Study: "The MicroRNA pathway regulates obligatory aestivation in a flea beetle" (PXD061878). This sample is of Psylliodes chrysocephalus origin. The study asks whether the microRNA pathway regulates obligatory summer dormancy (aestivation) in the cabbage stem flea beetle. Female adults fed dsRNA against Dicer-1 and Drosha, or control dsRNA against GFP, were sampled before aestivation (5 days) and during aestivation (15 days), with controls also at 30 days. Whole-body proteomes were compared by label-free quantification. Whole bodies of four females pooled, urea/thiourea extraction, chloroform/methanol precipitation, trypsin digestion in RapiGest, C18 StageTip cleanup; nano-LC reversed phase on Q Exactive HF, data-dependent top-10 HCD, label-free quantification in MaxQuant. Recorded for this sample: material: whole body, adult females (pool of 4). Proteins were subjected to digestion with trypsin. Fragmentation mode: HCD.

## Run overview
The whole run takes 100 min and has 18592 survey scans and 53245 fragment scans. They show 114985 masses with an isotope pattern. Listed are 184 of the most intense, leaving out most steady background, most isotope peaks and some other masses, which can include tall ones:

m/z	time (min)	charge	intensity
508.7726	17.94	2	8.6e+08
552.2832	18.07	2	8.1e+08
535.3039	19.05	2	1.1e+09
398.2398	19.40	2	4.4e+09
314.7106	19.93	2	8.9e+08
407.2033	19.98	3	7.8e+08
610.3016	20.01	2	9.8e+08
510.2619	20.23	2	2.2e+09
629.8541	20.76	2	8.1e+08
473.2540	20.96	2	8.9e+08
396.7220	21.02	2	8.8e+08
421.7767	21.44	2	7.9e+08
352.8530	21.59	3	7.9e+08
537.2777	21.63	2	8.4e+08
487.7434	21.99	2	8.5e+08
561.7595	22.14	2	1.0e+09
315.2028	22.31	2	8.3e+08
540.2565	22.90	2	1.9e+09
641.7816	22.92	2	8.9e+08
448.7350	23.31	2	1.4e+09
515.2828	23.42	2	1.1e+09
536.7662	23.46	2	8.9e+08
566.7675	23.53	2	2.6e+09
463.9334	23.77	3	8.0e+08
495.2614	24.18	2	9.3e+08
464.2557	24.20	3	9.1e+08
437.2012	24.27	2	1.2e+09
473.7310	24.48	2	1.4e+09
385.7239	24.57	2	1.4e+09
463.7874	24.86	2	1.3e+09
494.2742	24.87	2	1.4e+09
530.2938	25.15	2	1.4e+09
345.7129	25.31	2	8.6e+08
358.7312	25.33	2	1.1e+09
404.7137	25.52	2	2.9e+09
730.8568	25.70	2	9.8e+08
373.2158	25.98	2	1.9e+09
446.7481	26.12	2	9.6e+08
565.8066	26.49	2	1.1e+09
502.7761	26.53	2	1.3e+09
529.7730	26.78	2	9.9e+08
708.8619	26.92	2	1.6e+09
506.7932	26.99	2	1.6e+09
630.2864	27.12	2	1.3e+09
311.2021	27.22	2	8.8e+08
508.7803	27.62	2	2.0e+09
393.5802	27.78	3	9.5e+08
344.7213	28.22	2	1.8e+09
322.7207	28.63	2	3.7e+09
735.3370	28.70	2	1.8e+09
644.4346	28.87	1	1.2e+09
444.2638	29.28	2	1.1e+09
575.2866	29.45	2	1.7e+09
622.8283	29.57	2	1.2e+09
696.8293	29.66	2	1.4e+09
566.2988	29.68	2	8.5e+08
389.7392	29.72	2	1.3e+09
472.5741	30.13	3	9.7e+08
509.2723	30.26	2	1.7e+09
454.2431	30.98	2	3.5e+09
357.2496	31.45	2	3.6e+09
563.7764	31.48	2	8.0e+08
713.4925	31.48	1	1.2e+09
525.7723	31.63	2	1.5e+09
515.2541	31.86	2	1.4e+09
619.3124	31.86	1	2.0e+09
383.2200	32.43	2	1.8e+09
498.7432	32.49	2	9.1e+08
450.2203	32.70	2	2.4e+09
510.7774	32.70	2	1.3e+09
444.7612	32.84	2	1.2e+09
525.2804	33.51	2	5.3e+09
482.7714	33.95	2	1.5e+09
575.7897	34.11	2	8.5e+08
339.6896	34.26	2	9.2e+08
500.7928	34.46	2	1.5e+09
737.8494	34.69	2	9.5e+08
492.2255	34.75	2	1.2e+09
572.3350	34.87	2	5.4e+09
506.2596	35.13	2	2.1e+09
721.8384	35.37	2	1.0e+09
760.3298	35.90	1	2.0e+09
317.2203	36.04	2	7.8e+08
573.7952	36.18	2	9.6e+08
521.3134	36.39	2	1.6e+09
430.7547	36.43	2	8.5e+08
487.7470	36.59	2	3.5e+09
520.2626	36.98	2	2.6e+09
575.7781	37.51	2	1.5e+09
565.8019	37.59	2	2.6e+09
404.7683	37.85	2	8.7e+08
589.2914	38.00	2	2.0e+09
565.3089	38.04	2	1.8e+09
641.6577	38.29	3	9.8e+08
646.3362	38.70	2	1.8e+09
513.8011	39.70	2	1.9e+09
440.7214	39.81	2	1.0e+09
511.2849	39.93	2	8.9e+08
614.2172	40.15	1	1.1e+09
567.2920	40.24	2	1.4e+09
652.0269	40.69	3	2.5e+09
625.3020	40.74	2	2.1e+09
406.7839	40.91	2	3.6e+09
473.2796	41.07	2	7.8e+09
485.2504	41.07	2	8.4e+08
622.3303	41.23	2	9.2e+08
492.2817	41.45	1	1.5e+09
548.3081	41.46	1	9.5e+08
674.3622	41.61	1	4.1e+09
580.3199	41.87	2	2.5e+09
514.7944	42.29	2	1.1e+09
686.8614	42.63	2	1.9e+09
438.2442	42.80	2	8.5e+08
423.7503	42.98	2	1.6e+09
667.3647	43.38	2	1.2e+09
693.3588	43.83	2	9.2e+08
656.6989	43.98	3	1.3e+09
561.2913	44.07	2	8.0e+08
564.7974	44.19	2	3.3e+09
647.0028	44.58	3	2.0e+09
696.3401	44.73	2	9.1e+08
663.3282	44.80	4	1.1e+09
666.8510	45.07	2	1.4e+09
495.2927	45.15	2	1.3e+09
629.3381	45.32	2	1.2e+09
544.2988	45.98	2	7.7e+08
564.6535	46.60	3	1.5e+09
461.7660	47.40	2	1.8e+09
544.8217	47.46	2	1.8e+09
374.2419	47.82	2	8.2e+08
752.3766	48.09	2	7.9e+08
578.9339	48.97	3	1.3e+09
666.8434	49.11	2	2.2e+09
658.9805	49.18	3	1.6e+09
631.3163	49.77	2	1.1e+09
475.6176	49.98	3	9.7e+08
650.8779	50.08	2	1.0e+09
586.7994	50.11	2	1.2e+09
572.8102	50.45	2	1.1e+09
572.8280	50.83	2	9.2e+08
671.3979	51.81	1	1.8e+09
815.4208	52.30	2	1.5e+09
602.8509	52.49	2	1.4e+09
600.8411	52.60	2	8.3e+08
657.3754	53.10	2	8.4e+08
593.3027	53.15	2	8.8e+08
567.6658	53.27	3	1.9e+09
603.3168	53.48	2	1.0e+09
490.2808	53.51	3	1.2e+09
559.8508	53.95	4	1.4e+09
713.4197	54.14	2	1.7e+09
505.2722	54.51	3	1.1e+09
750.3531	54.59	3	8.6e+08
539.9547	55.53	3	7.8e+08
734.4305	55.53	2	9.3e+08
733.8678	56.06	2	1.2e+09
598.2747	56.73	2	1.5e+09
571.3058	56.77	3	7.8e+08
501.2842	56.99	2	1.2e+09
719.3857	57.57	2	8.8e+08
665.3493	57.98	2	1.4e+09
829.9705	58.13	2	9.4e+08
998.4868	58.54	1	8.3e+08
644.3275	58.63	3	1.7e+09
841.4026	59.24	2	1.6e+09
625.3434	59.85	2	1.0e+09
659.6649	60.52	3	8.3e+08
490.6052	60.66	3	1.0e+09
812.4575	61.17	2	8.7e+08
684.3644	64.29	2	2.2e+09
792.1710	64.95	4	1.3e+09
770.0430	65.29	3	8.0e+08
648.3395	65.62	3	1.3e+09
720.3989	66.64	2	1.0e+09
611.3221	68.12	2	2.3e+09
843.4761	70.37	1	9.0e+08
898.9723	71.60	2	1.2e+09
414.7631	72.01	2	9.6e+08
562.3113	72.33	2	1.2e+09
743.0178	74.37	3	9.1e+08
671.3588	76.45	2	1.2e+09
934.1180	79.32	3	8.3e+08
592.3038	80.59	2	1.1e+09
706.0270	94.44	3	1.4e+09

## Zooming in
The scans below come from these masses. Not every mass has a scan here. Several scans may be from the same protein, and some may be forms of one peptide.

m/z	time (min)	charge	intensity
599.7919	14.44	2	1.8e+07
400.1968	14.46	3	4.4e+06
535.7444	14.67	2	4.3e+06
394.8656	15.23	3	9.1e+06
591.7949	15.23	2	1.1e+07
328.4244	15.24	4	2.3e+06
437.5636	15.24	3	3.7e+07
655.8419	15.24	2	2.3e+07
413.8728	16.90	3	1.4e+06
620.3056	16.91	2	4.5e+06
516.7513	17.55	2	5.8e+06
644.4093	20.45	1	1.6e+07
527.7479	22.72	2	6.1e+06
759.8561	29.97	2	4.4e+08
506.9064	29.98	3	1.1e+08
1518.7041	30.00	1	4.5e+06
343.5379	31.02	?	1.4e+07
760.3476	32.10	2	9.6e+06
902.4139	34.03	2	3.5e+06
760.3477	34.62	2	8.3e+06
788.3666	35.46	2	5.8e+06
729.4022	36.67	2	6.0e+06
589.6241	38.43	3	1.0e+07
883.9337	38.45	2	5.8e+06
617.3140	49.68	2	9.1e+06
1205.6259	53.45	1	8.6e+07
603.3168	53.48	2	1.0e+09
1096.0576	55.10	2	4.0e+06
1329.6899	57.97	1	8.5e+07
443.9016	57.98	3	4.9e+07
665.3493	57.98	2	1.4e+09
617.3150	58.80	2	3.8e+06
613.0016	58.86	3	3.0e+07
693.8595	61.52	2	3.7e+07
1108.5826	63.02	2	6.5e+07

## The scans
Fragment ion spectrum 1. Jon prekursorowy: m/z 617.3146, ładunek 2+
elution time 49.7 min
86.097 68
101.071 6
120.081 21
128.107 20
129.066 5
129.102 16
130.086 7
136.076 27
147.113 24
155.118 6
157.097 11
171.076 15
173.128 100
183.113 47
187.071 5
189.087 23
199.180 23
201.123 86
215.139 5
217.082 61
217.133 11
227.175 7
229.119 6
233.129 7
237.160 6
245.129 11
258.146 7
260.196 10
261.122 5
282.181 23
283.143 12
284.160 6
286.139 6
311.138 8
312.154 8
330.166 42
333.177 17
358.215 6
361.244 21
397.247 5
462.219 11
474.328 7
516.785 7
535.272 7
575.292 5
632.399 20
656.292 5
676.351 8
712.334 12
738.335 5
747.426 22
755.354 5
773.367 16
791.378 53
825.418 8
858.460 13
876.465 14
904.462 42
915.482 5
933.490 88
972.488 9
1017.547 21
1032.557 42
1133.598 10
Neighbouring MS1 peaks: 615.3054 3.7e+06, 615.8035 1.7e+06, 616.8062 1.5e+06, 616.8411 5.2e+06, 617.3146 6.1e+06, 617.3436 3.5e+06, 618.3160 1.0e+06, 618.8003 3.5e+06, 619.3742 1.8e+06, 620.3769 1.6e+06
Fragment ions:
mz,ion
147.11,y1 +K
333.18,y3 +GE
462.22,y4 +E
676.35,y6 +TL
791.38,y7 +S[+27.9949]
904.46,y8 +L
1017.55,y9 +L
217.08,b2 +TD
330.17,b3 +L
129.10,y1-H2O
130.09,y1-NH3
258.15,y2-H2O
773.37,y7-H2O
312.15,b3-H2O
189.09,a2
86.10,imm L/I
Top candidate: TDLLS[+27.9949]TLEGEK, 90%
From: Myosin heavy chain, muscle (PSYICH_LOCUS1747, A0A9P0CBR1)

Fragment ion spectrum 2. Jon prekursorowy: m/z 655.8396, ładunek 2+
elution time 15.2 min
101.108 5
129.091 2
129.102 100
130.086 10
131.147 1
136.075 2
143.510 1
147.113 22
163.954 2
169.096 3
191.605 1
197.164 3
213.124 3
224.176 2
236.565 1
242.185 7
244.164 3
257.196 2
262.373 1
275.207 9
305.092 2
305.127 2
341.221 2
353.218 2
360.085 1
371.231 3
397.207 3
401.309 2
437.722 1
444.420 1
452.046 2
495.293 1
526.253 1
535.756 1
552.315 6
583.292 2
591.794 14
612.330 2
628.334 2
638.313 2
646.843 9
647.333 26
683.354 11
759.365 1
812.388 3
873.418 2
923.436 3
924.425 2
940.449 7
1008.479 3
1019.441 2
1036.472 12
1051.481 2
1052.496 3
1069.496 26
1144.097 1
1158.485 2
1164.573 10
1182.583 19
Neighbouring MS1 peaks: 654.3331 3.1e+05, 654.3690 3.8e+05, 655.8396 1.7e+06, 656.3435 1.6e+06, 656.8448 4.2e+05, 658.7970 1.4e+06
Fragment ions:
mz,ion
147.11,y1 +K
275.21,y2 +K
495.29,y4 +GY
552.32,y5 +G
683.35,y6 +M
812.39,y7 +E
940.45,y8 +Q
1069.50,y9 +E
1182.58,y10 +L
591.79,y10 2+
242.19,b2 +KL
371.23,b3 +E
628.33,b5 +QE
759.37,b6 +M
873.42,b8 +GG
1036.47,b9 +Y
1164.57,b10 +K
129.10,y1-H2O
130.09,y1-NH3
257.20,y2-H2O
923.44,y8-NH3
1051.48,y9-H2O
526.25,y9-H2O 2+
583.29,y10-NH3 2+
224.18,b2-H2O
353.22,b3-H2O
1019.44,b9-NH3
101.11,a1
1008.48,a9
646.84,prec-H2O 2+
647.33,prec-NH3 2+
136.08,imm Y
Top candidate: KLEQEMGGYKK, 99%
From: Myosin heavy chain, muscle (PSYICH_LOCUS1747, A0A9P0CBR1)

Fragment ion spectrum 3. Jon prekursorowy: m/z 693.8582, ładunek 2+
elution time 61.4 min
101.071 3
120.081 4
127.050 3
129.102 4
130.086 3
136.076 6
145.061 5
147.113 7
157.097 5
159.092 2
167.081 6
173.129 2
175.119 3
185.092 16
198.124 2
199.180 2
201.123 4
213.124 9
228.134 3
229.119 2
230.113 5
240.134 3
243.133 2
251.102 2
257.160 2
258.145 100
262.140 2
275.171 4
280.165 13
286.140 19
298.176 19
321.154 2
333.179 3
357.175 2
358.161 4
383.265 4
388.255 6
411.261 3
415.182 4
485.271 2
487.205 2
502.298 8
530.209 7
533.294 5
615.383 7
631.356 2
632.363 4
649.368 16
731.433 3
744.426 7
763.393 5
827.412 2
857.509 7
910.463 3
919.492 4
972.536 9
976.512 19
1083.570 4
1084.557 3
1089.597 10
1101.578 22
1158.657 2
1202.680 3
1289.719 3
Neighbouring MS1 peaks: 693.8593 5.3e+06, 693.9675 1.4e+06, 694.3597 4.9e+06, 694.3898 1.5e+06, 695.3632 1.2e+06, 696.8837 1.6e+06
Fragment ions:
mz,ion
147.11,y1 +K
275.17,y2 +Q
388.26,y3 +L
502.30,y4 +N
615.38,y5 +L
744.43,y6 +E
857.51,y7 +L
972.54,y8 +D
1101.58,y9 +E
286.14,b2 +[+57.0215]-DI
415.18,b3 +E
530.21,b4 +D
129.10,y1-H2O
130.09,y1-NH3
257.16,y2-H2O
485.27,y4-NH3
1083.57,y9-H2O
1084.56,y9-NH3
145.06,a1
258.15,a2
201.12,internal-DL-CO
228.13,internal-LN
229.12,internal-DL
243.13,internal-IE
357.18,internal-ELN
358.16,internal-IED
487.21,internal-EDLE
101.07,imm Q
Top candidate: [+57.0215]-DIEDLELNLQK, 65%; none of these, 35%
From: Myosin heavy chain, muscle (PSYICH_LOCUS1747, A0A9P0CBR1), if the peptide is right

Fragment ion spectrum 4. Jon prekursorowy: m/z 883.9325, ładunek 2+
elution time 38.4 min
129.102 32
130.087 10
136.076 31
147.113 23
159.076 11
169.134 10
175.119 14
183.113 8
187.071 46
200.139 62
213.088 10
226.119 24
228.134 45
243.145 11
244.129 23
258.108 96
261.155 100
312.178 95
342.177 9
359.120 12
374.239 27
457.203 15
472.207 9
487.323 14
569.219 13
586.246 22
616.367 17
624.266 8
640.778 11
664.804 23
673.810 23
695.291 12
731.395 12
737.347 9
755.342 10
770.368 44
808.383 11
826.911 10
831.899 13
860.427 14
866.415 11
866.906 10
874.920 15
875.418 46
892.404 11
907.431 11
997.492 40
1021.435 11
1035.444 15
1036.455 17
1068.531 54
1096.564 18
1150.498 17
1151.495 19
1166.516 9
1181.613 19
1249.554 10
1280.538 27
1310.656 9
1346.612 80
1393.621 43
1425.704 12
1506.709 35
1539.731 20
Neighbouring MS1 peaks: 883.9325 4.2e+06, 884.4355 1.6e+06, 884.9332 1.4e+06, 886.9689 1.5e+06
Fragment ions:
mz,ion
147.11,y1 +K
261.16,y2 +N
374.24,y3 +I
487.32,y4 +L
616.37,y5 +E
731.40,y6 +D
860.43,y7 +Q[+0.9840]
997.49,y8 +H
1068.53,y9 +A
1181.61,y10 +I
1310.66,y11 +E
1539.73,y13 +ND
826.91,y14 2+ +L
228.13,b2 +NL
342.18,b3 +N
457.20,b4 +D
586.25,b5 +E
770.37,b7 +IA
907.43,b8 +H
1151.50,b10 +Q[+0.9840]D
1280.54,b11 +E
640.78,b11 2+
1393.62,b12 +L
1506.71,b13 +I
129.10,y1-H2O
130.09,y1-NH3
243.15,y2-H2O
244.13,y2-NH3
569.22,b5-NH3
200.14,a2
874.92,prec-H2O 2+
875.42,prec-NH3 2+
359.12,internal-NDE
472.21,internal-LNDE
Top candidate: NLNDEIAHQ[+0.9840]DELINK, 99%
From: Myosin heavy chain, muscle (PSYICH_LOCUS1747, A0A9P0CBR1)

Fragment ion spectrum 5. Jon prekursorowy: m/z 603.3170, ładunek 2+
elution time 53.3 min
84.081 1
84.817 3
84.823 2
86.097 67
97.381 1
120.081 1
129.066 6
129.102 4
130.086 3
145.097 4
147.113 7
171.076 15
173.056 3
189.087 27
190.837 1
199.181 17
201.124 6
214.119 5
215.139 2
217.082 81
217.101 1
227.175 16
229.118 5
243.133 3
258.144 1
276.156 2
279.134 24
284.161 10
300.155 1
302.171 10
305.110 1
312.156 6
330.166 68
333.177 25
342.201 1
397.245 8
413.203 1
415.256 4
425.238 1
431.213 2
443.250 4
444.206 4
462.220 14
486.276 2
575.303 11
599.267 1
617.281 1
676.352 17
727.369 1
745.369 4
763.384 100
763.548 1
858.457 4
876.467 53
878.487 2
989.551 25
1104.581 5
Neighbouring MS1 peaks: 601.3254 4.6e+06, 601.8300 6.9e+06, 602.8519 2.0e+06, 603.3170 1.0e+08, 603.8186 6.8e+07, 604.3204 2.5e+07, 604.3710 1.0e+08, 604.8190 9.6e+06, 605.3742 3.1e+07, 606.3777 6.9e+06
Relative to scan 1, the neutral mass is about 28.00 Da lighter. Shared peaks include that scan's b2, b3, y1, y3, y4 and y6. Shifted by that mass: scan 1's y7 to 763.38, y8 to 876.47, y9 to 989.55.
Fragment ions:
mz,ion
147.11,y1 +K
276.16,y2 +E
333.18,y3 +G
462.22,y4 +E
575.30,y5 +L
676.35,y6 +T
763.38,y7 +S
876.47,y8 +L
989.55,y9 +L
1104.58,y10 +D
217.08,b2 +TD
330.17,b3 +L
443.25,b4 +L
129.10,y1-H2O
130.09,y1-NH3
258.14,y2-H2O
444.21,y4-H2O
745.37,y7-H2O
858.46,y8-H2O
486.28,y9-H2O 2+
312.16,b3-H2O
425.24,b4-H2O
189.09,a2
302.17,a3
415.26,a4
199.18,internal-LL-CO
201.12,internal-LS
215.14,internal-TL
227.18,internal-LL
229.12,internal-DL
243.13,internal-LE
300.16,internal-LEG
342.20,internal-DLL
431.21,internal-STLE
84.08,imm K-NH3
86.10,imm L/I
Top candidate: TDLLSTLEGEK, 99%
From: Myosin heavy chain, muscle (PSYICH_LOCUS1747, A0A9P0CBR1)

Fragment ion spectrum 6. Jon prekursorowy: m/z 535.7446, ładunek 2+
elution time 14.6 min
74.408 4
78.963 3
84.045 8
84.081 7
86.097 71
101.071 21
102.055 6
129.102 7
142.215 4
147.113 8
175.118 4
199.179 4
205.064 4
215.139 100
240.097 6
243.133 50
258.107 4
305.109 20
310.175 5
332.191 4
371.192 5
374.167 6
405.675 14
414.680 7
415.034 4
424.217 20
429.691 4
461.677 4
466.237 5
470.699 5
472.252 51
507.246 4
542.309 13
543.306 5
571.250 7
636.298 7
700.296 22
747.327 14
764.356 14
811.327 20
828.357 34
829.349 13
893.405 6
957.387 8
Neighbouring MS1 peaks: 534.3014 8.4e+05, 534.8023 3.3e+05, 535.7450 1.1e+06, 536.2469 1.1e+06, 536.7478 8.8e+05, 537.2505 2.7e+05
Fragment ions:
mz,ion
147.11,y1 +K
310.18,y2 +Y
424.22,y4 +GG
571.25,y5 +M[+15.9949]
700.30,y6 +E
828.36,y7 +Q
414.68,y7 2+
957.39,y8 +E
243.13,b2 +LE
371.19,b3 +Q
129.10,y1-H2O
636.30,y6-CH4SO
764.36,y7-CH4SO
811.33,y7-NH3
405.68,y7-H2O 2+
215.14,a2
205.06,internal-M[+15.9949]G
240.10,internal-EQ-H2O
258.11,internal-EQ
84.05,imm E-H2O
84.08,imm K-NH3
86.10,imm L/I
101.07,imm Q
102.06,imm E
Top candidate: LEQEM[+15.9949]GGYK, 99%
From: Myosin heavy chain, muscle (PSYICH_LOCUS1747, A0A9P0CBR1)

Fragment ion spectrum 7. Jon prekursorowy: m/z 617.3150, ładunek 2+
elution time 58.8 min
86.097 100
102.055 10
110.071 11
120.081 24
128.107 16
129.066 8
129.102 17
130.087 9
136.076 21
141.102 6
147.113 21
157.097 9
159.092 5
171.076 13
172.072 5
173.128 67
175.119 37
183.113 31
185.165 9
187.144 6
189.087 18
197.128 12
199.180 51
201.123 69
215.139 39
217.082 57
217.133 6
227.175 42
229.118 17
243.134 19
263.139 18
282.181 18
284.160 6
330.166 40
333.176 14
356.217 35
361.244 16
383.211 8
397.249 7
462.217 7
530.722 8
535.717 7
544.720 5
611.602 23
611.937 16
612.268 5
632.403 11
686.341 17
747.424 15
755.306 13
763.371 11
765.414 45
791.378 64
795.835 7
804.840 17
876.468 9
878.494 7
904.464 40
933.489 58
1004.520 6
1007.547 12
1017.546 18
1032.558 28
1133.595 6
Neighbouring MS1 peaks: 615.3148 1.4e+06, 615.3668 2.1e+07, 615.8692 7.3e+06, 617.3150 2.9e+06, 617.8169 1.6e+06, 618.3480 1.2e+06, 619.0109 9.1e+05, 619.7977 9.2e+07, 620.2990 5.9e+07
Same precursor as scan 1, but 9 min later. Recurring here: scan 1's b2, b3, y1, y3, y4, y7, y8 and y9.
Fragment ions:
mz,ion
147.11,y1 +K
333.18,y3 +GE
462.22,y4 +E
791.38,y7 +S[+27.9949]TL
904.46,y8 +L
1017.55,y9 +L
217.08,b2 +TD
330.17,b3 +L
129.10,y1-H2O
130.09,y1-NH3
189.09,a2
86.10,imm L/I
102.06,imm E
Top candidate: TDLLS[+27.9949]TLEGEK, 65%; TDLLST[+27.9949]LEGEK, 25%
These differ only in where the modification sits.
From: Myosin heavy chain, muscle (PSYICH_LOCUS1747, A0A9P0CBR1)

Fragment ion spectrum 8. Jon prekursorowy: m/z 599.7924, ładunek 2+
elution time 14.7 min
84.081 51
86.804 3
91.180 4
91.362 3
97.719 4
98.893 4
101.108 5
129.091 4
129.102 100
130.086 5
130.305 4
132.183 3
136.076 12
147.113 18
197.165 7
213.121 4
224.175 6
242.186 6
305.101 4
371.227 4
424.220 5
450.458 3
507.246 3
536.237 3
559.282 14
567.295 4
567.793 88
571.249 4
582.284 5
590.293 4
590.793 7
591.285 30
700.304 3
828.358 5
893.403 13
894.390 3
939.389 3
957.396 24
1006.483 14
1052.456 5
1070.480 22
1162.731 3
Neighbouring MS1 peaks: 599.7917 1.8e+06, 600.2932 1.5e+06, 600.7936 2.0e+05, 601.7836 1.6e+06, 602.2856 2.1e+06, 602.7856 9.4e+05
Relative to scan 6, this peptide measures about 128.10 Da heavier. Shared peaks include that scan's y1, y4, y5, y6, y7 and y8. Moved by the same mass: scan 6's b2 to 371.23 (b3 here).
Fragment ions:
mz,ion
147.11,y1 +K
424.22,y4 +GGY
571.25,y5 +M[+15.9949]
700.30,y6 +E
828.36,y7 +Q
957.40,y8 +E
1070.48,y9 +L
242.19,b2 +KL
371.23,b3 +E
1052.46,b9
129.10,y1-H2O
130.09,y1-NH3
893.40,y8-CH4SO
939.39,y8-H2O
1006.48,y9-CH4SO
224.18,b2-H2O
101.11,a1
567.79,prec-CH4SO 2+
590.79,prec-H2O 2+
591.29,prec-NH3 2+
84.08,imm K-NH3
136.08,imm Y
Top candidate: KLEQEM[+15.9949]GGYK, 99%
From: Myosin heavy chain, muscle (PSYICH_LOCUS1747, A0A9P0CBR1)

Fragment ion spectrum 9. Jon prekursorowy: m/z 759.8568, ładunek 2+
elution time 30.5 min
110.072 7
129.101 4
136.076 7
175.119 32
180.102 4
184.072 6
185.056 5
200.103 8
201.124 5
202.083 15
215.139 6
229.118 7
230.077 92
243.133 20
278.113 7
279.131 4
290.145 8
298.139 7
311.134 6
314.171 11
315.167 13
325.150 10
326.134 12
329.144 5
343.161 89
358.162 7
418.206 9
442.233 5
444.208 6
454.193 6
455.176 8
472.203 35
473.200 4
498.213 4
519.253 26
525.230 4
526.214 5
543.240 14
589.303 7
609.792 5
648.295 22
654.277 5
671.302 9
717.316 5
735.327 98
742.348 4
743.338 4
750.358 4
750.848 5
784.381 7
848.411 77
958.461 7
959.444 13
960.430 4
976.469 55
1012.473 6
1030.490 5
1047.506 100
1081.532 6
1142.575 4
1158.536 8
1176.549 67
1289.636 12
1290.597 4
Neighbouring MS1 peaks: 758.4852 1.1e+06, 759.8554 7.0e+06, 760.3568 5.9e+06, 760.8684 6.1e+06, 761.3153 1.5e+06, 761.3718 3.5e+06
Fragment ions:
mz,ion
175.12,y1 +R
290.15,y2 +D
418.21,y3 +Q
519.25,y4 +T
648.30,y5 +E
735.33,y6 +S
848.41,y7 +L
976.47,y8 +Q
1047.51,y9 +A
1176.55,y10 +E
1289.64,y11 +L
230.08,b2 +ND
343.16,b3 +L
472.20,b4 +E
543.24,b5 +A
671.30,b6 +Q
784.38,b7 +L
717.32,y6-H2O
958.46,y8-H2O
959.44,y8-NH3
1158.54,y10-H2O
325.15,b3-H2O
326.13,b3-NH3
454.19,b4-H2O
455.18,b4-NH3
525.23,b5-H2O
526.21,b5-NH3
654.28,b6-NH3
202.08,a2
315.17,a3
444.21,a4
750.85,prec-H2O 2+
200.10,internal-AQ
201.12,internal-LS
215.14,internal-LE-CO
229.12,internal-DL
243.13,internal-LE
311.13,internal-EAQ-H2O
314.17,internal-LEA
329.14,internal-EAQ
358.16,internal-DLE
442.23,internal-LEAQ
Top candidate: NDLEAQLSETQDR, 99%
From: Myosin heavy chain, muscle (PSYICH_LOCUS1747, A0A9P0CBR1)

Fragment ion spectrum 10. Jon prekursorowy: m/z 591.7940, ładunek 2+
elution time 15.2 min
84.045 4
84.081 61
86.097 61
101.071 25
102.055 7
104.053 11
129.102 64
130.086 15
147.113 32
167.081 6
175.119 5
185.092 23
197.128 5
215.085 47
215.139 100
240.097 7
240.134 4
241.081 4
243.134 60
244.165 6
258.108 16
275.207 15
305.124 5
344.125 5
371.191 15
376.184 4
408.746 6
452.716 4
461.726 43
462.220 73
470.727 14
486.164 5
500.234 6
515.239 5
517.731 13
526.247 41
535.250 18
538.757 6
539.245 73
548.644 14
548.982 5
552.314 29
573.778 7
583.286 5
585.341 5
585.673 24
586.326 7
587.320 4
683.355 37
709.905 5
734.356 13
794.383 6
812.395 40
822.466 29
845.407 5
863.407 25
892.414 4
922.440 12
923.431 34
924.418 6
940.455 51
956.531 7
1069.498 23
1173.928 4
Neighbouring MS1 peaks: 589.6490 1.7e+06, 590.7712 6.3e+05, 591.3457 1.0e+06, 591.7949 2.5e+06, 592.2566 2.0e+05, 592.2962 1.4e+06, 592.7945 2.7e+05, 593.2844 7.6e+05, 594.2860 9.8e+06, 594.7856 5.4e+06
Compared with scan 2, the neutral mass is about 128.09 Da lighter. Shared peaks include that scan's y1, y2, y5, y6, y7, y8 and y9. Shifted by that mass: that scan's b3 to 243.13 (b2 here), b5 to 500.23 (b4 here).
Fragment ions:
mz,ion
147.11,y1 +K
275.21,y2 +K
552.31,y5 +GGY
683.36,y6 +M
812.40,y7 +E
940.46,y8 +Q
470.73,y8 2+
1069.50,y9 +E
535.25,y9 2+
243.13,b2 +LE
371.19,b3 +Q
500.23,b4 +E
129.10,y1-H2O
130.09,y1-NH3
794.38,y7-H2O
922.44,y8-H2O
923.43,y8-NH3
461.73,y8-H2O 2+
462.22,y8-NH3 2+
526.25,y9-H2O 2+
215.14,a2
583.29,prec-NH3 2+
240.10,internal-EQ-H2O
258.11,internal-EQ
84.05,imm E-H2O
84.08,imm K-NH3
86.10,imm L/I
101.07,imm Q
102.06,imm E
104.05,imm M
Top candidate: LEQEMGGYKK, 99%
From: Myosin heavy chain, muscle (PSYICH_LOCUS1747, A0A9P0CBR1)

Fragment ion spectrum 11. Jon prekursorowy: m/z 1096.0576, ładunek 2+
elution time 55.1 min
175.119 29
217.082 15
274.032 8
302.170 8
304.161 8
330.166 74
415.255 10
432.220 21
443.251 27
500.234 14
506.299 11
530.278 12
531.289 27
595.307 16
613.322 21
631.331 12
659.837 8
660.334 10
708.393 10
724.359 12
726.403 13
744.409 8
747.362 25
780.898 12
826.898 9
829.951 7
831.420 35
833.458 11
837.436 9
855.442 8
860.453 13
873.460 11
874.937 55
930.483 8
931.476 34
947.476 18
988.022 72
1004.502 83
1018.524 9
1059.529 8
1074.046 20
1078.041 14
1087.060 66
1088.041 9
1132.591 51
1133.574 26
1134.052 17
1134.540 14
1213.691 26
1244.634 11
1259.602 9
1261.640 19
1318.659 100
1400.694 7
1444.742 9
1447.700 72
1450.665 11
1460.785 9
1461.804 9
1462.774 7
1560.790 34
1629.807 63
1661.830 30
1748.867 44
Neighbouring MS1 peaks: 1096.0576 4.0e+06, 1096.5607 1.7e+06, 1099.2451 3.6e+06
Against scan 5, the neutral mass is about 985.48 Da heavier. The peaks in common include scan 5's b2, b3 and b4. Moved by the same mass: scan 5's y1 to 1132.59 (y10 here), y2 to 1261.64 (y11 here), y3 to 1318.66 (y12 here), y4 to 1447.70 (y13 here), y5 to 1560.79 (y14 here).
Fragment ions:
mz,ion
175.12,y1 +R
304.16,y2 +E
432.22,y3 +Q
531.29,y4 +V
660.33,y5 +E
747.36,y6 +S
860.45,y7 +L
947.48,y8 +S
1004.50,y9 +G
1132.59,y10 +K
1261.64,y11 +E
1318.66,y12 +G
659.84,y12 2+
1447.70,y13 +E
724.36,y13 2+
1560.79,y14 +L
780.90,y14 2+
1661.83,y15 +T
831.42,y15 2+
1748.87,y16 +S
874.94,y16 2+
931.48,y17 2+ +L
988.02,y18 2+ +L
217.08,b2 +TD
330.17,b3 +L
443.25,b4 +L
530.28,b5 +S
631.33,b6 +T
744.41,b7 +L
873.46,b8 +E
930.48,b9 +G
1059.53,b10 +E
1244.63,b12 +KG
1444.74,b14 +SL
613.32,b6-H2O
726.40,b7-H2O
855.44,b8-H2O
302.17,a3
415.26,a4
1087.06,prec-H2O 2+
Top candidate: TDLLSTLEGEKGSLSEVQER, 99%
From: Myosin heavy chain, muscle (PSYICH_LOCUS1747, A0A9P0CBR1)

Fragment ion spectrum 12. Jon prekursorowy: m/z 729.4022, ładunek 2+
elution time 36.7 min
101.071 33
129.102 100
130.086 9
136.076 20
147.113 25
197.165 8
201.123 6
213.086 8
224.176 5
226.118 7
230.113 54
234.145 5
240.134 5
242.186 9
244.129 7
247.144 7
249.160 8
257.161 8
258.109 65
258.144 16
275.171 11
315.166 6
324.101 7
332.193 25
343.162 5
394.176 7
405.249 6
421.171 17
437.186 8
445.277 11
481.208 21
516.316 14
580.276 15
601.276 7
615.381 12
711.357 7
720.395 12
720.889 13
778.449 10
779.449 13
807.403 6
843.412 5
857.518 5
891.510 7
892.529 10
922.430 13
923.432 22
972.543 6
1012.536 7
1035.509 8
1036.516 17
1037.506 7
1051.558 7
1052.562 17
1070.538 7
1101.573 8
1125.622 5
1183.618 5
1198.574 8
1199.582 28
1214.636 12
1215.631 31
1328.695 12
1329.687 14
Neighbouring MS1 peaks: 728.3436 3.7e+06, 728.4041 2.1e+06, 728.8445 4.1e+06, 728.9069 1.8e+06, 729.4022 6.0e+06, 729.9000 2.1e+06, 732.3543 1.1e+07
Fragment ions:
mz,ion
147.11,y1 +K
275.17,y2 +Q
615.38,y5 +LNL
857.52,y7 +LE
972.54,y8 +D
1101.57,y9 +E
1329.69,y11 +DI
244.13,b2 +KD
601.28,b5 +IED
843.41,b7 +LE
1070.54,b9 +LN
1183.62,b10 +L
129.10,y1-H2O
130.09,y1-NH3
257.16,y2-H2O
258.14,y2-NH3
226.12,b2-H2O
720.40,prec-H2O 2+
720.89,prec-NH3 2+
101.07,imm Q
Top candidate: KDIEDLELNLQK, 90%
From: Myosin heavy chain, muscle (PSYICH_LOCUS1747, A0A9P0CBR1)

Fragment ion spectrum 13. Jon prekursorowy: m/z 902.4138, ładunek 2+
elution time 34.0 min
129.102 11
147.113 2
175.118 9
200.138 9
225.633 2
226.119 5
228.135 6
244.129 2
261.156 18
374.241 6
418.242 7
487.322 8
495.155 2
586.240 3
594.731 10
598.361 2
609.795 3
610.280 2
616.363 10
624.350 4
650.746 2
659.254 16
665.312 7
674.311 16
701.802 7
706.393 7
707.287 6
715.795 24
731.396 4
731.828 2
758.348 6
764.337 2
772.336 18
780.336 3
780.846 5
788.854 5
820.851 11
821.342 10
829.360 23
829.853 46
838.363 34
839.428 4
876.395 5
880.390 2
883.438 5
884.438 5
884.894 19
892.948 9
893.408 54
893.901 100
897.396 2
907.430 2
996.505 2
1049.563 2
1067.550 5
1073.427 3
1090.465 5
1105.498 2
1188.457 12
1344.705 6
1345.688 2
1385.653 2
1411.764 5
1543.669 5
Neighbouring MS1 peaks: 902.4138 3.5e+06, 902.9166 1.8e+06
Fragment ions: none
Top candidate: unassigned

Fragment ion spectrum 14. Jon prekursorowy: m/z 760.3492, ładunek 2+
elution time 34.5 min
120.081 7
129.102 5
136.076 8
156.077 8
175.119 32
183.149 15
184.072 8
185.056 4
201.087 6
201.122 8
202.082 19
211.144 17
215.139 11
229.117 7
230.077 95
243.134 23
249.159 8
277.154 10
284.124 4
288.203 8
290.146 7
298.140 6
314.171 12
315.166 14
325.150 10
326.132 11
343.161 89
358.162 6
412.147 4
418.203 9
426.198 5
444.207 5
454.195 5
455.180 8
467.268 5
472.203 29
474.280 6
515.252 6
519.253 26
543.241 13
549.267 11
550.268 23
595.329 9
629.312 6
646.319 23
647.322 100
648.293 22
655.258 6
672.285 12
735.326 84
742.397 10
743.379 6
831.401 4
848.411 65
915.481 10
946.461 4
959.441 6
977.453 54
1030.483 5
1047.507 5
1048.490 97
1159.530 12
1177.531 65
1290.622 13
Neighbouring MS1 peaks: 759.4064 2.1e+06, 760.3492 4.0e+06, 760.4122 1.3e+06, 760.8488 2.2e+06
Compared with scan 9, this peptide measures about 0.98 Da heavier. The peaks in common include that scan's b5, y1, y2, y3, y4, y5, y6 and y7. Moved by the same mass: that scan's b6 to 672.29, y8 to 977.45, y9 to 1048.49, y10 to 1177.53, y11 to 1290.62.
Fragment ions:
mz,ion
175.12,y1 +R
290.15,y2 +D
418.20,y3 +Q
519.25,y4 +T
648.29,y5 +E
735.33,y6 +S
848.41,y7 +L
977.45,y8 +Q[+0.9840]
1048.49,y9 +A
1177.53,y10 +E
1290.62,y11 +L
230.08,b2 +ND
343.16,b3 +L
472.20,b4 +E
543.24,b5 +A
672.29,b6 +Q[+0.9840]
959.44,y8-H2O
1030.48,y9-H2O
1159.53,y10-H2O
325.15,b3-H2O
326.13,b3-NH3
454.20,b4-H2O
455.18,b4-NH3
655.26,b6-NH3
202.08,a2
315.17,a3
444.21,a4
201.09,internal-EA
201.12,internal-LS
215.14,internal-LE-CO
229.12,internal-DL
243.13,internal-LE
314.17,internal-LEA
358.16,internal-DLE
Top candidate: NDLEAQ[+0.9840]LSETQDR, 99%
From: Myosin heavy chain, muscle (PSYICH_LOCUS1747, A0A9P0CBR1)

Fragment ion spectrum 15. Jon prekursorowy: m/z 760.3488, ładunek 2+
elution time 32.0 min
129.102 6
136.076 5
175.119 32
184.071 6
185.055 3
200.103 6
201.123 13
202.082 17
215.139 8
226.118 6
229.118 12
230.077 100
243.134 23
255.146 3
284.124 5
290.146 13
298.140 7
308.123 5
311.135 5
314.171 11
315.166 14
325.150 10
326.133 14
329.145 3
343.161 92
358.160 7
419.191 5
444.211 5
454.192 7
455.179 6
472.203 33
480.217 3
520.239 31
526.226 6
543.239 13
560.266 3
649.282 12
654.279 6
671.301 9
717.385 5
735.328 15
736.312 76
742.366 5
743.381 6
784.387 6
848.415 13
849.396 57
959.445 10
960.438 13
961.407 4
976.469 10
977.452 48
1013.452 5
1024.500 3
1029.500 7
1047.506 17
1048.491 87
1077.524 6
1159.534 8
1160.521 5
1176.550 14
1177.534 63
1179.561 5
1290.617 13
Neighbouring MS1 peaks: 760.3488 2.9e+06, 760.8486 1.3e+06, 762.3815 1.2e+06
Same precursor as scan 14, but 3 min earlier. A modification may sit on another residue here, which would move the fragments between the two sites. Shared peaks include that scan's b4, b5, y1, y2, y8, y9, y10 and y11.
Fragment ions:
mz,ion
175.12,y1 +R
290.15,y2 +D
419.19,y3 +Q[+0.9840]
520.24,y4 +T
649.28,y5 +E
736.31,y6 +S
849.40,y7 +L
977.45,y8 +Q
1048.49,y9 +A
1177.53,y10 +E
1290.62,y11 +L
230.08,b2 +ND
343.16,b3 +L
472.20,b4 +E
543.24,b5 +A
671.30,b6 +Q
784.39,b7 +L
959.45,y8-H2O
960.44,y8-NH3
1159.53,y10-H2O
1160.52,y10-NH3
325.15,b3-H2O
326.13,b3-NH3
454.19,b4-H2O
455.18,b4-NH3
654.28,b6-NH3
202.08,a2
315.17,a3
444.21,a4
200.10,internal-AQ
201.12,internal-LS
215.14,internal-LE-CO
229.12,internal-DL
243.13,internal-LE
311.14,internal-EAQ-H2O
314.17,internal-LEA
329.15,internal-EAQ
358.16,internal-DLE
Top candidate: NDLEAQLSETQ[+0.9840]DR, 99%
From: Myosin heavy chain, muscle (PSYICH_LOCUS1747, A0A9P0CBR1)

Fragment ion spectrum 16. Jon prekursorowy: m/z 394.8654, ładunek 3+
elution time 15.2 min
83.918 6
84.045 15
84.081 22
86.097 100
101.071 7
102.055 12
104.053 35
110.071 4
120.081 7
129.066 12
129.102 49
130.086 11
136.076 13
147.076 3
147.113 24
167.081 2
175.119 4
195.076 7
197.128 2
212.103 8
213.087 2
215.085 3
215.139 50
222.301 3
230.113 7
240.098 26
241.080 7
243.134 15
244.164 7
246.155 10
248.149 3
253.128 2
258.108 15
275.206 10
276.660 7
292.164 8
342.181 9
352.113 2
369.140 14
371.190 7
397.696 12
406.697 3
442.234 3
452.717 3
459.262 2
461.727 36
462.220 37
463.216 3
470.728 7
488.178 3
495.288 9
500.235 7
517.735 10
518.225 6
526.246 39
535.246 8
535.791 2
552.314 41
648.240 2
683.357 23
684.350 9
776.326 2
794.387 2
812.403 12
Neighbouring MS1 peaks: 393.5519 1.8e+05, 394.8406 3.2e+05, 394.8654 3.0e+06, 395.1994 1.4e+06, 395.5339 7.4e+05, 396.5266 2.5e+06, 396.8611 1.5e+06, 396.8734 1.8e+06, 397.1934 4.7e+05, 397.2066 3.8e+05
Same neutral mass as scan 10, in a different charge state and at about the same time. Recurring here: that scan's b4, y1, y2, y5, y6, y7, y8 2+ and y9 2+.
Fragment ions:
mz,ion
147.11,y1 +K
275.21,y2 +K
495.29,y4 +GY
248.15,y4 2+
552.31,y5 +G
276.66,y5 2+
683.36,y6 +M
342.18,y6 2+
812.40,y7 +E
406.70,y7 2+
470.73,y8 2+ +Q
535.25,y9 2+ +E
243.13,b2 +LE
371.19,b3 +Q
500.24,b4 +E
129.10,y1-H2O
130.09,y1-NH3
794.39,y7-H2O
397.70,y7-H2O 2+
461.73,y8-H2O 2+
462.22,y8-NH3 2+
526.25,y9-H2O 2+
215.14,a2
230.11,internal-EQ-CO
240.10,internal-EQ-H2O
258.11,internal-EQ
292.16,internal-YK
84.05,imm E-H2O
84.08,imm K-NH3
86.10,imm L/I
101.07,imm Q
102.06,imm E
104.05,imm M
136.08,imm Y
Top candidate: LEQEMGGYKK, 99%
From: Myosin heavy chain, muscle (PSYICH_LOCUS1747, A0A9P0CBR1)

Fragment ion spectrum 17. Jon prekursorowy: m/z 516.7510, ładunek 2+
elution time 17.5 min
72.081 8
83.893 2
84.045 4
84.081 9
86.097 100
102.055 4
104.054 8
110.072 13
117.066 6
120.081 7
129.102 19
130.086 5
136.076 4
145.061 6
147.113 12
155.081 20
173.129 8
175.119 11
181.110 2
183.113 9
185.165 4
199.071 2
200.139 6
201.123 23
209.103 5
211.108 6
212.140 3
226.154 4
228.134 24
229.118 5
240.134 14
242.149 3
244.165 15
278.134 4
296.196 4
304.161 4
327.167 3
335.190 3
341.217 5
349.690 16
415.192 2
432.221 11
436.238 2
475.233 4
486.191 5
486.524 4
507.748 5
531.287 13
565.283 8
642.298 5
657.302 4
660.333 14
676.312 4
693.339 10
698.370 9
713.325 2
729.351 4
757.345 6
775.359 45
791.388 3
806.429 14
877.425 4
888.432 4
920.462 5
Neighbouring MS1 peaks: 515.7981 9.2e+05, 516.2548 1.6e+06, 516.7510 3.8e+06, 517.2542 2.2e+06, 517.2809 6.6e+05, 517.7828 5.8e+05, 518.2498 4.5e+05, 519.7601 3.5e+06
Relative to scan 11, this peptide measures about 1158.61 Da lighter. Recurring here: scan 11's y1, y2, y3, y4 and y5.
Fragment ions:
mz,ion
175.12,y1 +R
304.16,y2 +E
432.22,y3 +Q
531.29,y4 +V
660.33,y5 +E
775.36,y6 +S[+27.9949]
888.43,y7 +L
145.06,b2 +GS
729.35,b7
415.19,y3-NH3
757.35,y6-H2O
240.13,b3-H2O
117.07,a2
507.75,prec-H2O 2+
173.13,internal-SL-CO
183.11,internal-SL-H2O
200.14,internal-VQ-CO
201.12,internal-SL
211.11,internal-LS[+27.9949]-H2O
228.13,internal-VQ
229.12,internal-LS[+27.9949]
72.08,imm V
84.05,imm E-H2O
86.10,imm L/I
102.06,imm E
Top candidate: GSLS[+27.9949]EVQER, 90%
From: Myosin heavy chain, muscle (PSYICH_LOCUS1747, A0A9P0CBR1)

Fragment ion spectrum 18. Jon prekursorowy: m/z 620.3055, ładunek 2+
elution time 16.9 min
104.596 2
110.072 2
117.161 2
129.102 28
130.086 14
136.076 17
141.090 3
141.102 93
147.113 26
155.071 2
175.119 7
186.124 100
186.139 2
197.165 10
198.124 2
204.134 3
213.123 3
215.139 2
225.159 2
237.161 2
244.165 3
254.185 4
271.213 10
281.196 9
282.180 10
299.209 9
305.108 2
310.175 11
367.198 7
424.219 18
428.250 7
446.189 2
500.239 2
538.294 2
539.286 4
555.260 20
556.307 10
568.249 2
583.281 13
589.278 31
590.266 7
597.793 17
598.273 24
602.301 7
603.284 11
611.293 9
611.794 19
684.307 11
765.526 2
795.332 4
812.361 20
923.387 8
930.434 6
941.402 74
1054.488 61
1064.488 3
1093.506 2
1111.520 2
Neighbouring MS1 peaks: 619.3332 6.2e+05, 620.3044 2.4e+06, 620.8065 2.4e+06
Against scan 8, this peptide measures about 41.03 Da heavier. The peaks in common include scan 8's y1 and y4. Moved by the same mass: that scan's b9 to 1093.51.
Fragment ions:
mz,ion
147.11,y1 +K
310.18,y2 +Y
367.20,y3 +G
424.22,y4 +G
555.26,y5 +M
684.31,y6 +E
812.36,y7 +Q
941.40,y8 +E
1054.49,y9 +L
186.12,b1 +[+57.0215]-K
299.21,b2 +L
428.25,b3 +E
556.31,b4 +Q
930.43,b8
1093.51,b9 +Y
129.10,y1-H2O
130.09,y1-NH3
795.33,y7-NH3
923.39,y8-H2O
281.20,b2-H2O
282.18,b2-NH3
538.29,b4-H2O
539.29,b4-NH3
271.21,a2
611.79,prec-NH3 2+
500.24,internal-LEQE
136.08,imm Y
Top candidate: [+57.0215]-KLEQEMGGYK, 90%
From: Myosin heavy chain, muscle (PSYICH_LOCUS1747, A0A9P0CBR1)

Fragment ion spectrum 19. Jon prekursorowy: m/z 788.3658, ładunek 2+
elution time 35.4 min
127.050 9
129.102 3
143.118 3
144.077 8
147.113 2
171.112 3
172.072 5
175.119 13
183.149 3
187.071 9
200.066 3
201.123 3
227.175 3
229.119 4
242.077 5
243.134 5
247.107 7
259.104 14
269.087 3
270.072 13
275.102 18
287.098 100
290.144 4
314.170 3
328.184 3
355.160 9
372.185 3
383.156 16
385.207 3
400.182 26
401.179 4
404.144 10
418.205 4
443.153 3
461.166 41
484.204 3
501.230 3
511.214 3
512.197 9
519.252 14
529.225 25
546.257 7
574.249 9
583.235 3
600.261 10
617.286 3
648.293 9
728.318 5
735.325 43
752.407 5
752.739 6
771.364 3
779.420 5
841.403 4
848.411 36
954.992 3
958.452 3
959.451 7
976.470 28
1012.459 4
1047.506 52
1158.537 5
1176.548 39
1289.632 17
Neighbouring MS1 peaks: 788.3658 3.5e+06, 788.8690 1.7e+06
Relative to scan 9, the neutral mass is about 57.02 Da heavier. Recurring here: that scan's y4, y5, y6, y7, y8, y9, y10 and y11. Shifted by that mass: scan 9's b2 to 287.10, b3 to 400.18, b4 to 529.23, b5 to 600.26, b6 to 728.32.
Fragment ions:
mz,ion
175.12,y1 +R
290.14,y2 +D
418.21,y3 +Q
519.25,y4 +T
648.29,y5 +E
735.33,y6 +S
848.41,y7 +L
976.47,y8 +Q
1047.51,y9 +A
1176.55,y10 +E
1289.63,y11 +L
172.07,b1 +[+57.0215]-N
287.10,b2 +D
400.18,b3 +L
529.23,b4 +E
600.26,b5 +A
728.32,b6 +Q
841.40,b7 +L
1158.54,b10 +SET
401.18,y3-NH3
958.45,y8-H2O
959.45,y8-NH3
269.09,b2-H2O
270.07,b2-NH3
383.16,b3-NH3
511.21,b4-H2O
512.20,b4-NH3
583.24,b5-NH3
144.08,a1
259.10,a2
372.19,a3
501.23,a4
201.12,internal-LS
229.12,internal-DL
243.13,internal-LE
314.17,internal-LEA
Top candidate: [+57.0215]-NDLEAQLSETQDR, 65%; ND[+57.0215]LEAQLSETQDR, 5%; none of these, 30%
These differ only in where the modification sits.
From: Myosin heavy chain, muscle (PSYICH_LOCUS1747, A0A9P0CBR1), if the peptide is right

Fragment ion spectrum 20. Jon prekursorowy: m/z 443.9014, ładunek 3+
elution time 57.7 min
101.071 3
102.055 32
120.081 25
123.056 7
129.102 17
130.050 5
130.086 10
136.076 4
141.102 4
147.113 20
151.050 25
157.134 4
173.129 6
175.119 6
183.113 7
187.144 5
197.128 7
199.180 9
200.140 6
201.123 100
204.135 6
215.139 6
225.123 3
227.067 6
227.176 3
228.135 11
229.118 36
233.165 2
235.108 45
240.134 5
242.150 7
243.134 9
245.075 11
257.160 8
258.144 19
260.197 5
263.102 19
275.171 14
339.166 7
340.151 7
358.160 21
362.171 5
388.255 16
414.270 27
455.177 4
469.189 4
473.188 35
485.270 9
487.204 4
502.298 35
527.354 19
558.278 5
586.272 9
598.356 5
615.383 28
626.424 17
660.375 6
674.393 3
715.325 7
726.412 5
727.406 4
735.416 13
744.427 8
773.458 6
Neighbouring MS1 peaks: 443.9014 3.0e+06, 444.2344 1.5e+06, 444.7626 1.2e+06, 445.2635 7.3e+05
Against scan 12, the neutral mass is about 128.11 Da lighter. The peaks in common include scan 12's y1, y2 and y5.
Fragment ions:
mz,ion
147.11,y1 +K
275.17,y2 +Q
388.26,y3 +L
502.30,y4 +N
615.38,y5 +L
744.43,y6 +E
229.12,b2 +DI
358.16,b3 +E
473.19,b4 +D
586.27,b5 +L
129.10,y1-H2O
130.09,y1-NH3
257.16,y2-H2O
258.14,y2-NH3
485.27,y4-NH3
598.36,y5-NH3
726.41,y6-H2O
340.15,b3-H2O
455.18,b4-H2O
201.12,a2
558.28,a5
200.14,internal-LN-CO
215.14,internal-IE-CO
225.12,internal-IE-H2O
227.07,internal-ED-H2O
228.14,internal-LN
242.15,internal-LQ
243.13,internal-IE
245.08,internal-ED
487.20,internal-EDLE
101.07,imm Q
102.06,imm E
Top candidate: DIEDLELNLQK, 99%
From: Myosin heavy chain, muscle (PSYICH_LOCUS1747, A0A9P0CBR1)
Probably co-isolated: DFVLPIGK (2+), giving y2 204.14, b2 263.10, b3 362.17, y4 414.27, y5 527.35, y6 626.42

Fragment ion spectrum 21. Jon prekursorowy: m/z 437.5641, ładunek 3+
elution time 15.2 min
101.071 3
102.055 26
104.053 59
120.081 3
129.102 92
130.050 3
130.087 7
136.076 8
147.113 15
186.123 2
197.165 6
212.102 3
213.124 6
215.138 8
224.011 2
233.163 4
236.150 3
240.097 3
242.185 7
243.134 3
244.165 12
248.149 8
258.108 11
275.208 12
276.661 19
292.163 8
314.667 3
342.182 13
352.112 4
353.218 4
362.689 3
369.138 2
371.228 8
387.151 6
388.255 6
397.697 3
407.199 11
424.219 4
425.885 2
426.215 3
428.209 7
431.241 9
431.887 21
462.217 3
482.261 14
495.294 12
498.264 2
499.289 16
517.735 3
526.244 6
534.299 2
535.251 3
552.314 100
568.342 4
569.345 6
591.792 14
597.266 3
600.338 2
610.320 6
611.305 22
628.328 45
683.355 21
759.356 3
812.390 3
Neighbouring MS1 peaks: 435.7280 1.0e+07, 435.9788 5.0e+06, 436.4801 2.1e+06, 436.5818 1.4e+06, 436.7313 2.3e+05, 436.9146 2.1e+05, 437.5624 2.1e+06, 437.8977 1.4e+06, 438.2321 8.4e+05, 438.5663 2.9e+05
Same neutral mass as scan 2, in a different charge state and at about the same time. The peaks in common include scan 2's b5, y1, y2, y4, y5, y6, y7 and y10 2+.
Fragment ions:
mz,ion
147.11,y1 +K
275.21,y2 +K
495.29,y4 +GY
248.15,y4 2+
552.31,y5 +G
276.66,y5 2+
683.36,y6 +M
342.18,y6 2+
812.39,y7 +E
535.25,y9 2+ +EQ
591.79,y10 2+ +L
242.19,b2 +KL
371.23,b3 +E
499.29,b4 +Q
628.33,b5 +E
314.67,b5 2+
129.10,y1-H2O
130.09,y1-NH3
397.70,y7-H2O 2+
462.22,y8-NH3 2+
526.24,y9-H2O 2+
353.22,b3-H2O
482.26,b4-NH3
610.32,b5-H2O
611.31,b5-NH3
428.21,b8-H2O 2+
600.34,a5
431.89,prec-NH3 3+
215.14,internal-LE-CO
240.10,internal-EQ-H2O
243.13,internal-LE
258.11,internal-EQ
292.16,internal-YK
369.14,internal-EQE-H2O
387.15,internal-EQE
101.07,imm Q
102.06,imm E
104.05,imm M
136.08,imm Y
Top candidate: KLEQEMGGYKK, 99%
From: Myosin heavy chain, muscle (PSYICH_LOCUS1747, A0A9P0CBR1)

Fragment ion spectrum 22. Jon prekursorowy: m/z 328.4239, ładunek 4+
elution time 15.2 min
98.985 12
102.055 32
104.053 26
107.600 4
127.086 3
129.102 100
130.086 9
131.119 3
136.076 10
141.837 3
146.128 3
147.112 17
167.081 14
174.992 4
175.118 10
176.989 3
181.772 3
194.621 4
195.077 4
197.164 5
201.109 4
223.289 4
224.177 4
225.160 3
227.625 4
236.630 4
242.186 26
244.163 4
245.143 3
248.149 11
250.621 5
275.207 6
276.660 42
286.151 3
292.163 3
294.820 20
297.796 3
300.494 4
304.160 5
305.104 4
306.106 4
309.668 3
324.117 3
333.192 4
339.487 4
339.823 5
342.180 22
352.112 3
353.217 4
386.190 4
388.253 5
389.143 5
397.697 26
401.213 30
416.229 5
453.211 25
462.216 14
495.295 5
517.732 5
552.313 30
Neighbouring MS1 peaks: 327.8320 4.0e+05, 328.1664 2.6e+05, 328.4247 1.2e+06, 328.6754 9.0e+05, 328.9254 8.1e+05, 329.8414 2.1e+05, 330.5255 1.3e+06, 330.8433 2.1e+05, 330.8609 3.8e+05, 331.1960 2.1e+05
The same neutral mass as scan 2, in a different charge state and at about the same time. Shared peaks include that scan's b2, y1, y2, y4 and y5.
Fragment ions:
mz,ion
147.11,y1 +K
275.21,y2 +K
495.30,y4 +GY
248.15,y4 2+
552.31,y5 +G
276.66,y5 2+
342.18,y6 2+ +M
242.19,b2 +KL
129.10,y1-H2O
130.09,y1-NH3
397.70,y7-H2O 2+
462.22,y8-NH3 2+
224.18,b2-H2O
225.16,b2-NH3
353.22,b3-H2O
292.16,internal-YK
102.06,imm E
104.05,imm M
136.08,imm Y
Top candidate: KLEQEMGGYKK, 99%
From: Myosin heavy chain, muscle (PSYICH_LOCUS1747, A0A9P0CBR1)

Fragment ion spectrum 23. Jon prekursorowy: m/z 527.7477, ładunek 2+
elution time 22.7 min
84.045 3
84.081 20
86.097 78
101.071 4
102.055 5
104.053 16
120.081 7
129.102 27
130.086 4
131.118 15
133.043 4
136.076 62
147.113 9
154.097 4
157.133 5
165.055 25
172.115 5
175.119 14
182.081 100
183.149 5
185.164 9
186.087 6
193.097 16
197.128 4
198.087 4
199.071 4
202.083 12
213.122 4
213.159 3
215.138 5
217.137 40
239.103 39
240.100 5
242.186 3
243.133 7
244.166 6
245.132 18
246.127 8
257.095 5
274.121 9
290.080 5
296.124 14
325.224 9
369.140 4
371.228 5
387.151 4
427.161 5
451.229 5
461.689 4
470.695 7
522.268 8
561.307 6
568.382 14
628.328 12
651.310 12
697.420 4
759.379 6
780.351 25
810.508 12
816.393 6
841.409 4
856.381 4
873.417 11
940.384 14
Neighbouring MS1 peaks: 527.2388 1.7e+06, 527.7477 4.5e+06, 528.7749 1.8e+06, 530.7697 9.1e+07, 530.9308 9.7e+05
Against scan 2, this peptide measures about 256.18 Da lighter. Recurring here: that scan's b2, b3, b5, b6 and b8. Moved by the same mass: scan 2's y4 to 239.10 (y2 here), y5 to 296.12 (y3 here), y6 to 427.16 (y4 here).
Fragment ions:
mz,ion
182.08,y1 +Y
239.10,y2 +G
296.12,y3 +G
427.16,y4 +M
242.19,b2 +KL
371.23,b3 +E
628.33,b5 +QE
759.38,b6 +M
816.39,b7 +G
873.42,b8 +G
856.38,b8-NH3
215.14,internal-LE-CO
243.13,internal-LE
369.14,internal-EQE-H2O
387.15,internal-EQE
84.05,imm E-H2O
84.08,imm K-NH3
86.10,imm L/I
101.07,imm Q
102.06,imm E
104.05,imm M
136.08,imm Y
Top candidate: KLEQEMGGY, 99%
From: Myosin heavy chain, muscle (PSYICH_LOCUS1747, A0A9P0CBR1)

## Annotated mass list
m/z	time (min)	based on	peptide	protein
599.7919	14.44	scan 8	KLEQEM[+15.9949]GGYK	Myosin heavy chain, muscle (A0A9P0CBR1)
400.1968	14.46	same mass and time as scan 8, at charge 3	KLEQEM[+15.9949]GGYK	Myosin heavy chain, muscle (A0A9P0CBR1)
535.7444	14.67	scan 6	LEQEM[+15.9949]GGYK	Myosin heavy chain, muscle (A0A9P0CBR1)
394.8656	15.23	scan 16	LEQEMGGYKK	Myosin heavy chain, muscle (A0A9P0CBR1)
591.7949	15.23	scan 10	LEQEMGGYKK	Myosin heavy chain, muscle (A0A9P0CBR1)
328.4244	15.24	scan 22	KLEQEMGGYKK	Myosin heavy chain, muscle (A0A9P0CBR1)
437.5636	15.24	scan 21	KLEQEMGGYKK	Myosin heavy chain, muscle (A0A9P0CBR1)
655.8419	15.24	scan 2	KLEQEMGGYKK	Myosin heavy chain, muscle (A0A9P0CBR1)
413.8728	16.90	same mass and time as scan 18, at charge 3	[+57.0215]-KLEQEMGGYK	Myosin heavy chain, muscle (A0A9P0CBR1)
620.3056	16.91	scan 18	[+57.0215]-KLEQEMGGYK	Myosin heavy chain, muscle (A0A9P0CBR1)
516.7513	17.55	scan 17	GSLS[+27.9949]EVQER	Myosin heavy chain, muscle (A0A9P0CBR1)
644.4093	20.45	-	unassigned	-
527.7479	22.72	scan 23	KLEQEMGGY	Myosin heavy chain, muscle (A0A9P0CBR1)
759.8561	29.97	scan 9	NDLEAQLSETQDR	Myosin heavy chain, muscle (A0A9P0CBR1)
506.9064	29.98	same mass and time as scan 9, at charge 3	NDLEAQLSETQDR	Myosin heavy chain, muscle (A0A9P0CBR1)
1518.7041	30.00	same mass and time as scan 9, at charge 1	NDLEAQLSETQDR	Myosin heavy chain, muscle (A0A9P0CBR1)
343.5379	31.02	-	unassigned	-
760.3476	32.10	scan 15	NDLEAQLSETQ[+0.9840]DR	Myosin heavy chain, muscle (A0A9P0CBR1)
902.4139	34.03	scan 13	unassigned	-
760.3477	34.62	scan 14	NDLEAQ[+0.9840]LSETQDR	Myosin heavy chain, muscle (A0A9P0CBR1)
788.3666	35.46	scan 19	[+57.0215]-NDLEAQLSETQDR (uncertain)	Myosin heavy chain, muscle (A0A9P0CBR1), if the peptide is right
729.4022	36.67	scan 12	KDIEDLELNLQK	Myosin heavy chain, muscle (A0A9P0CBR1)
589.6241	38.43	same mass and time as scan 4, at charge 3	NLNDEIAHQ[+0.9840]DELINK	Myosin heavy chain, muscle (A0A9P0CBR1)
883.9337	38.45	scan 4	NLNDEIAHQ[+0.9840]DELINK	Myosin heavy chain, muscle (A0A9P0CBR1)
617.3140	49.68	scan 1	TDLLS[+27.9949]TLEGEK	Myosin heavy chain, muscle (A0A9P0CBR1)
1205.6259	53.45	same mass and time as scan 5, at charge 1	TDLLSTLEGEK	Myosin heavy chain, muscle (A0A9P0CBR1)
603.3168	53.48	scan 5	TDLLSTLEGEK	Myosin heavy chain, muscle (A0A9P0CBR1)
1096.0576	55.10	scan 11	TDLLSTLEGEKGSLSEVQER	Myosin heavy chain, muscle (A0A9P0CBR1)
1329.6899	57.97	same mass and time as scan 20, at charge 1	DIEDLELNLQK	Myosin heavy chain, muscle (A0A9P0CBR1)
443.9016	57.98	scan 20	DIEDLELNLQK	Myosin heavy chain, muscle (A0A9P0CBR1)
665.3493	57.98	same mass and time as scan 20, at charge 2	DIEDLELNLQK	Myosin heavy chain, muscle (A0A9P0CBR1)
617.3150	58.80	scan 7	TDLLS[+27.9949]TLEGEK (site uncertain)	Myosin heavy chain, muscle (A0A9P0CBR1)
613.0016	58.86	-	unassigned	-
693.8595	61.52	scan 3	[+57.0215]-DIEDLELNLQK (uncertain)	Myosin heavy chain, muscle (A0A9P0CBR1), if the peptide is right
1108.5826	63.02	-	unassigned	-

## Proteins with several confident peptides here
- Scans 1, 2, 4, 5, 6, 7, 8, 9, 10, 11, 12, 14, 15, 16, 17, 18, 20, 21, 22 and 23: 12 peptides of Myosin heavy chain, muscle (PSYICH_LOCUS1747, A0A9P0CBR1). These scans cover residues 882-901, 910-922, 939-960 and 974-988 of its 1962 residues. Scans 3 and 19 may belong here too.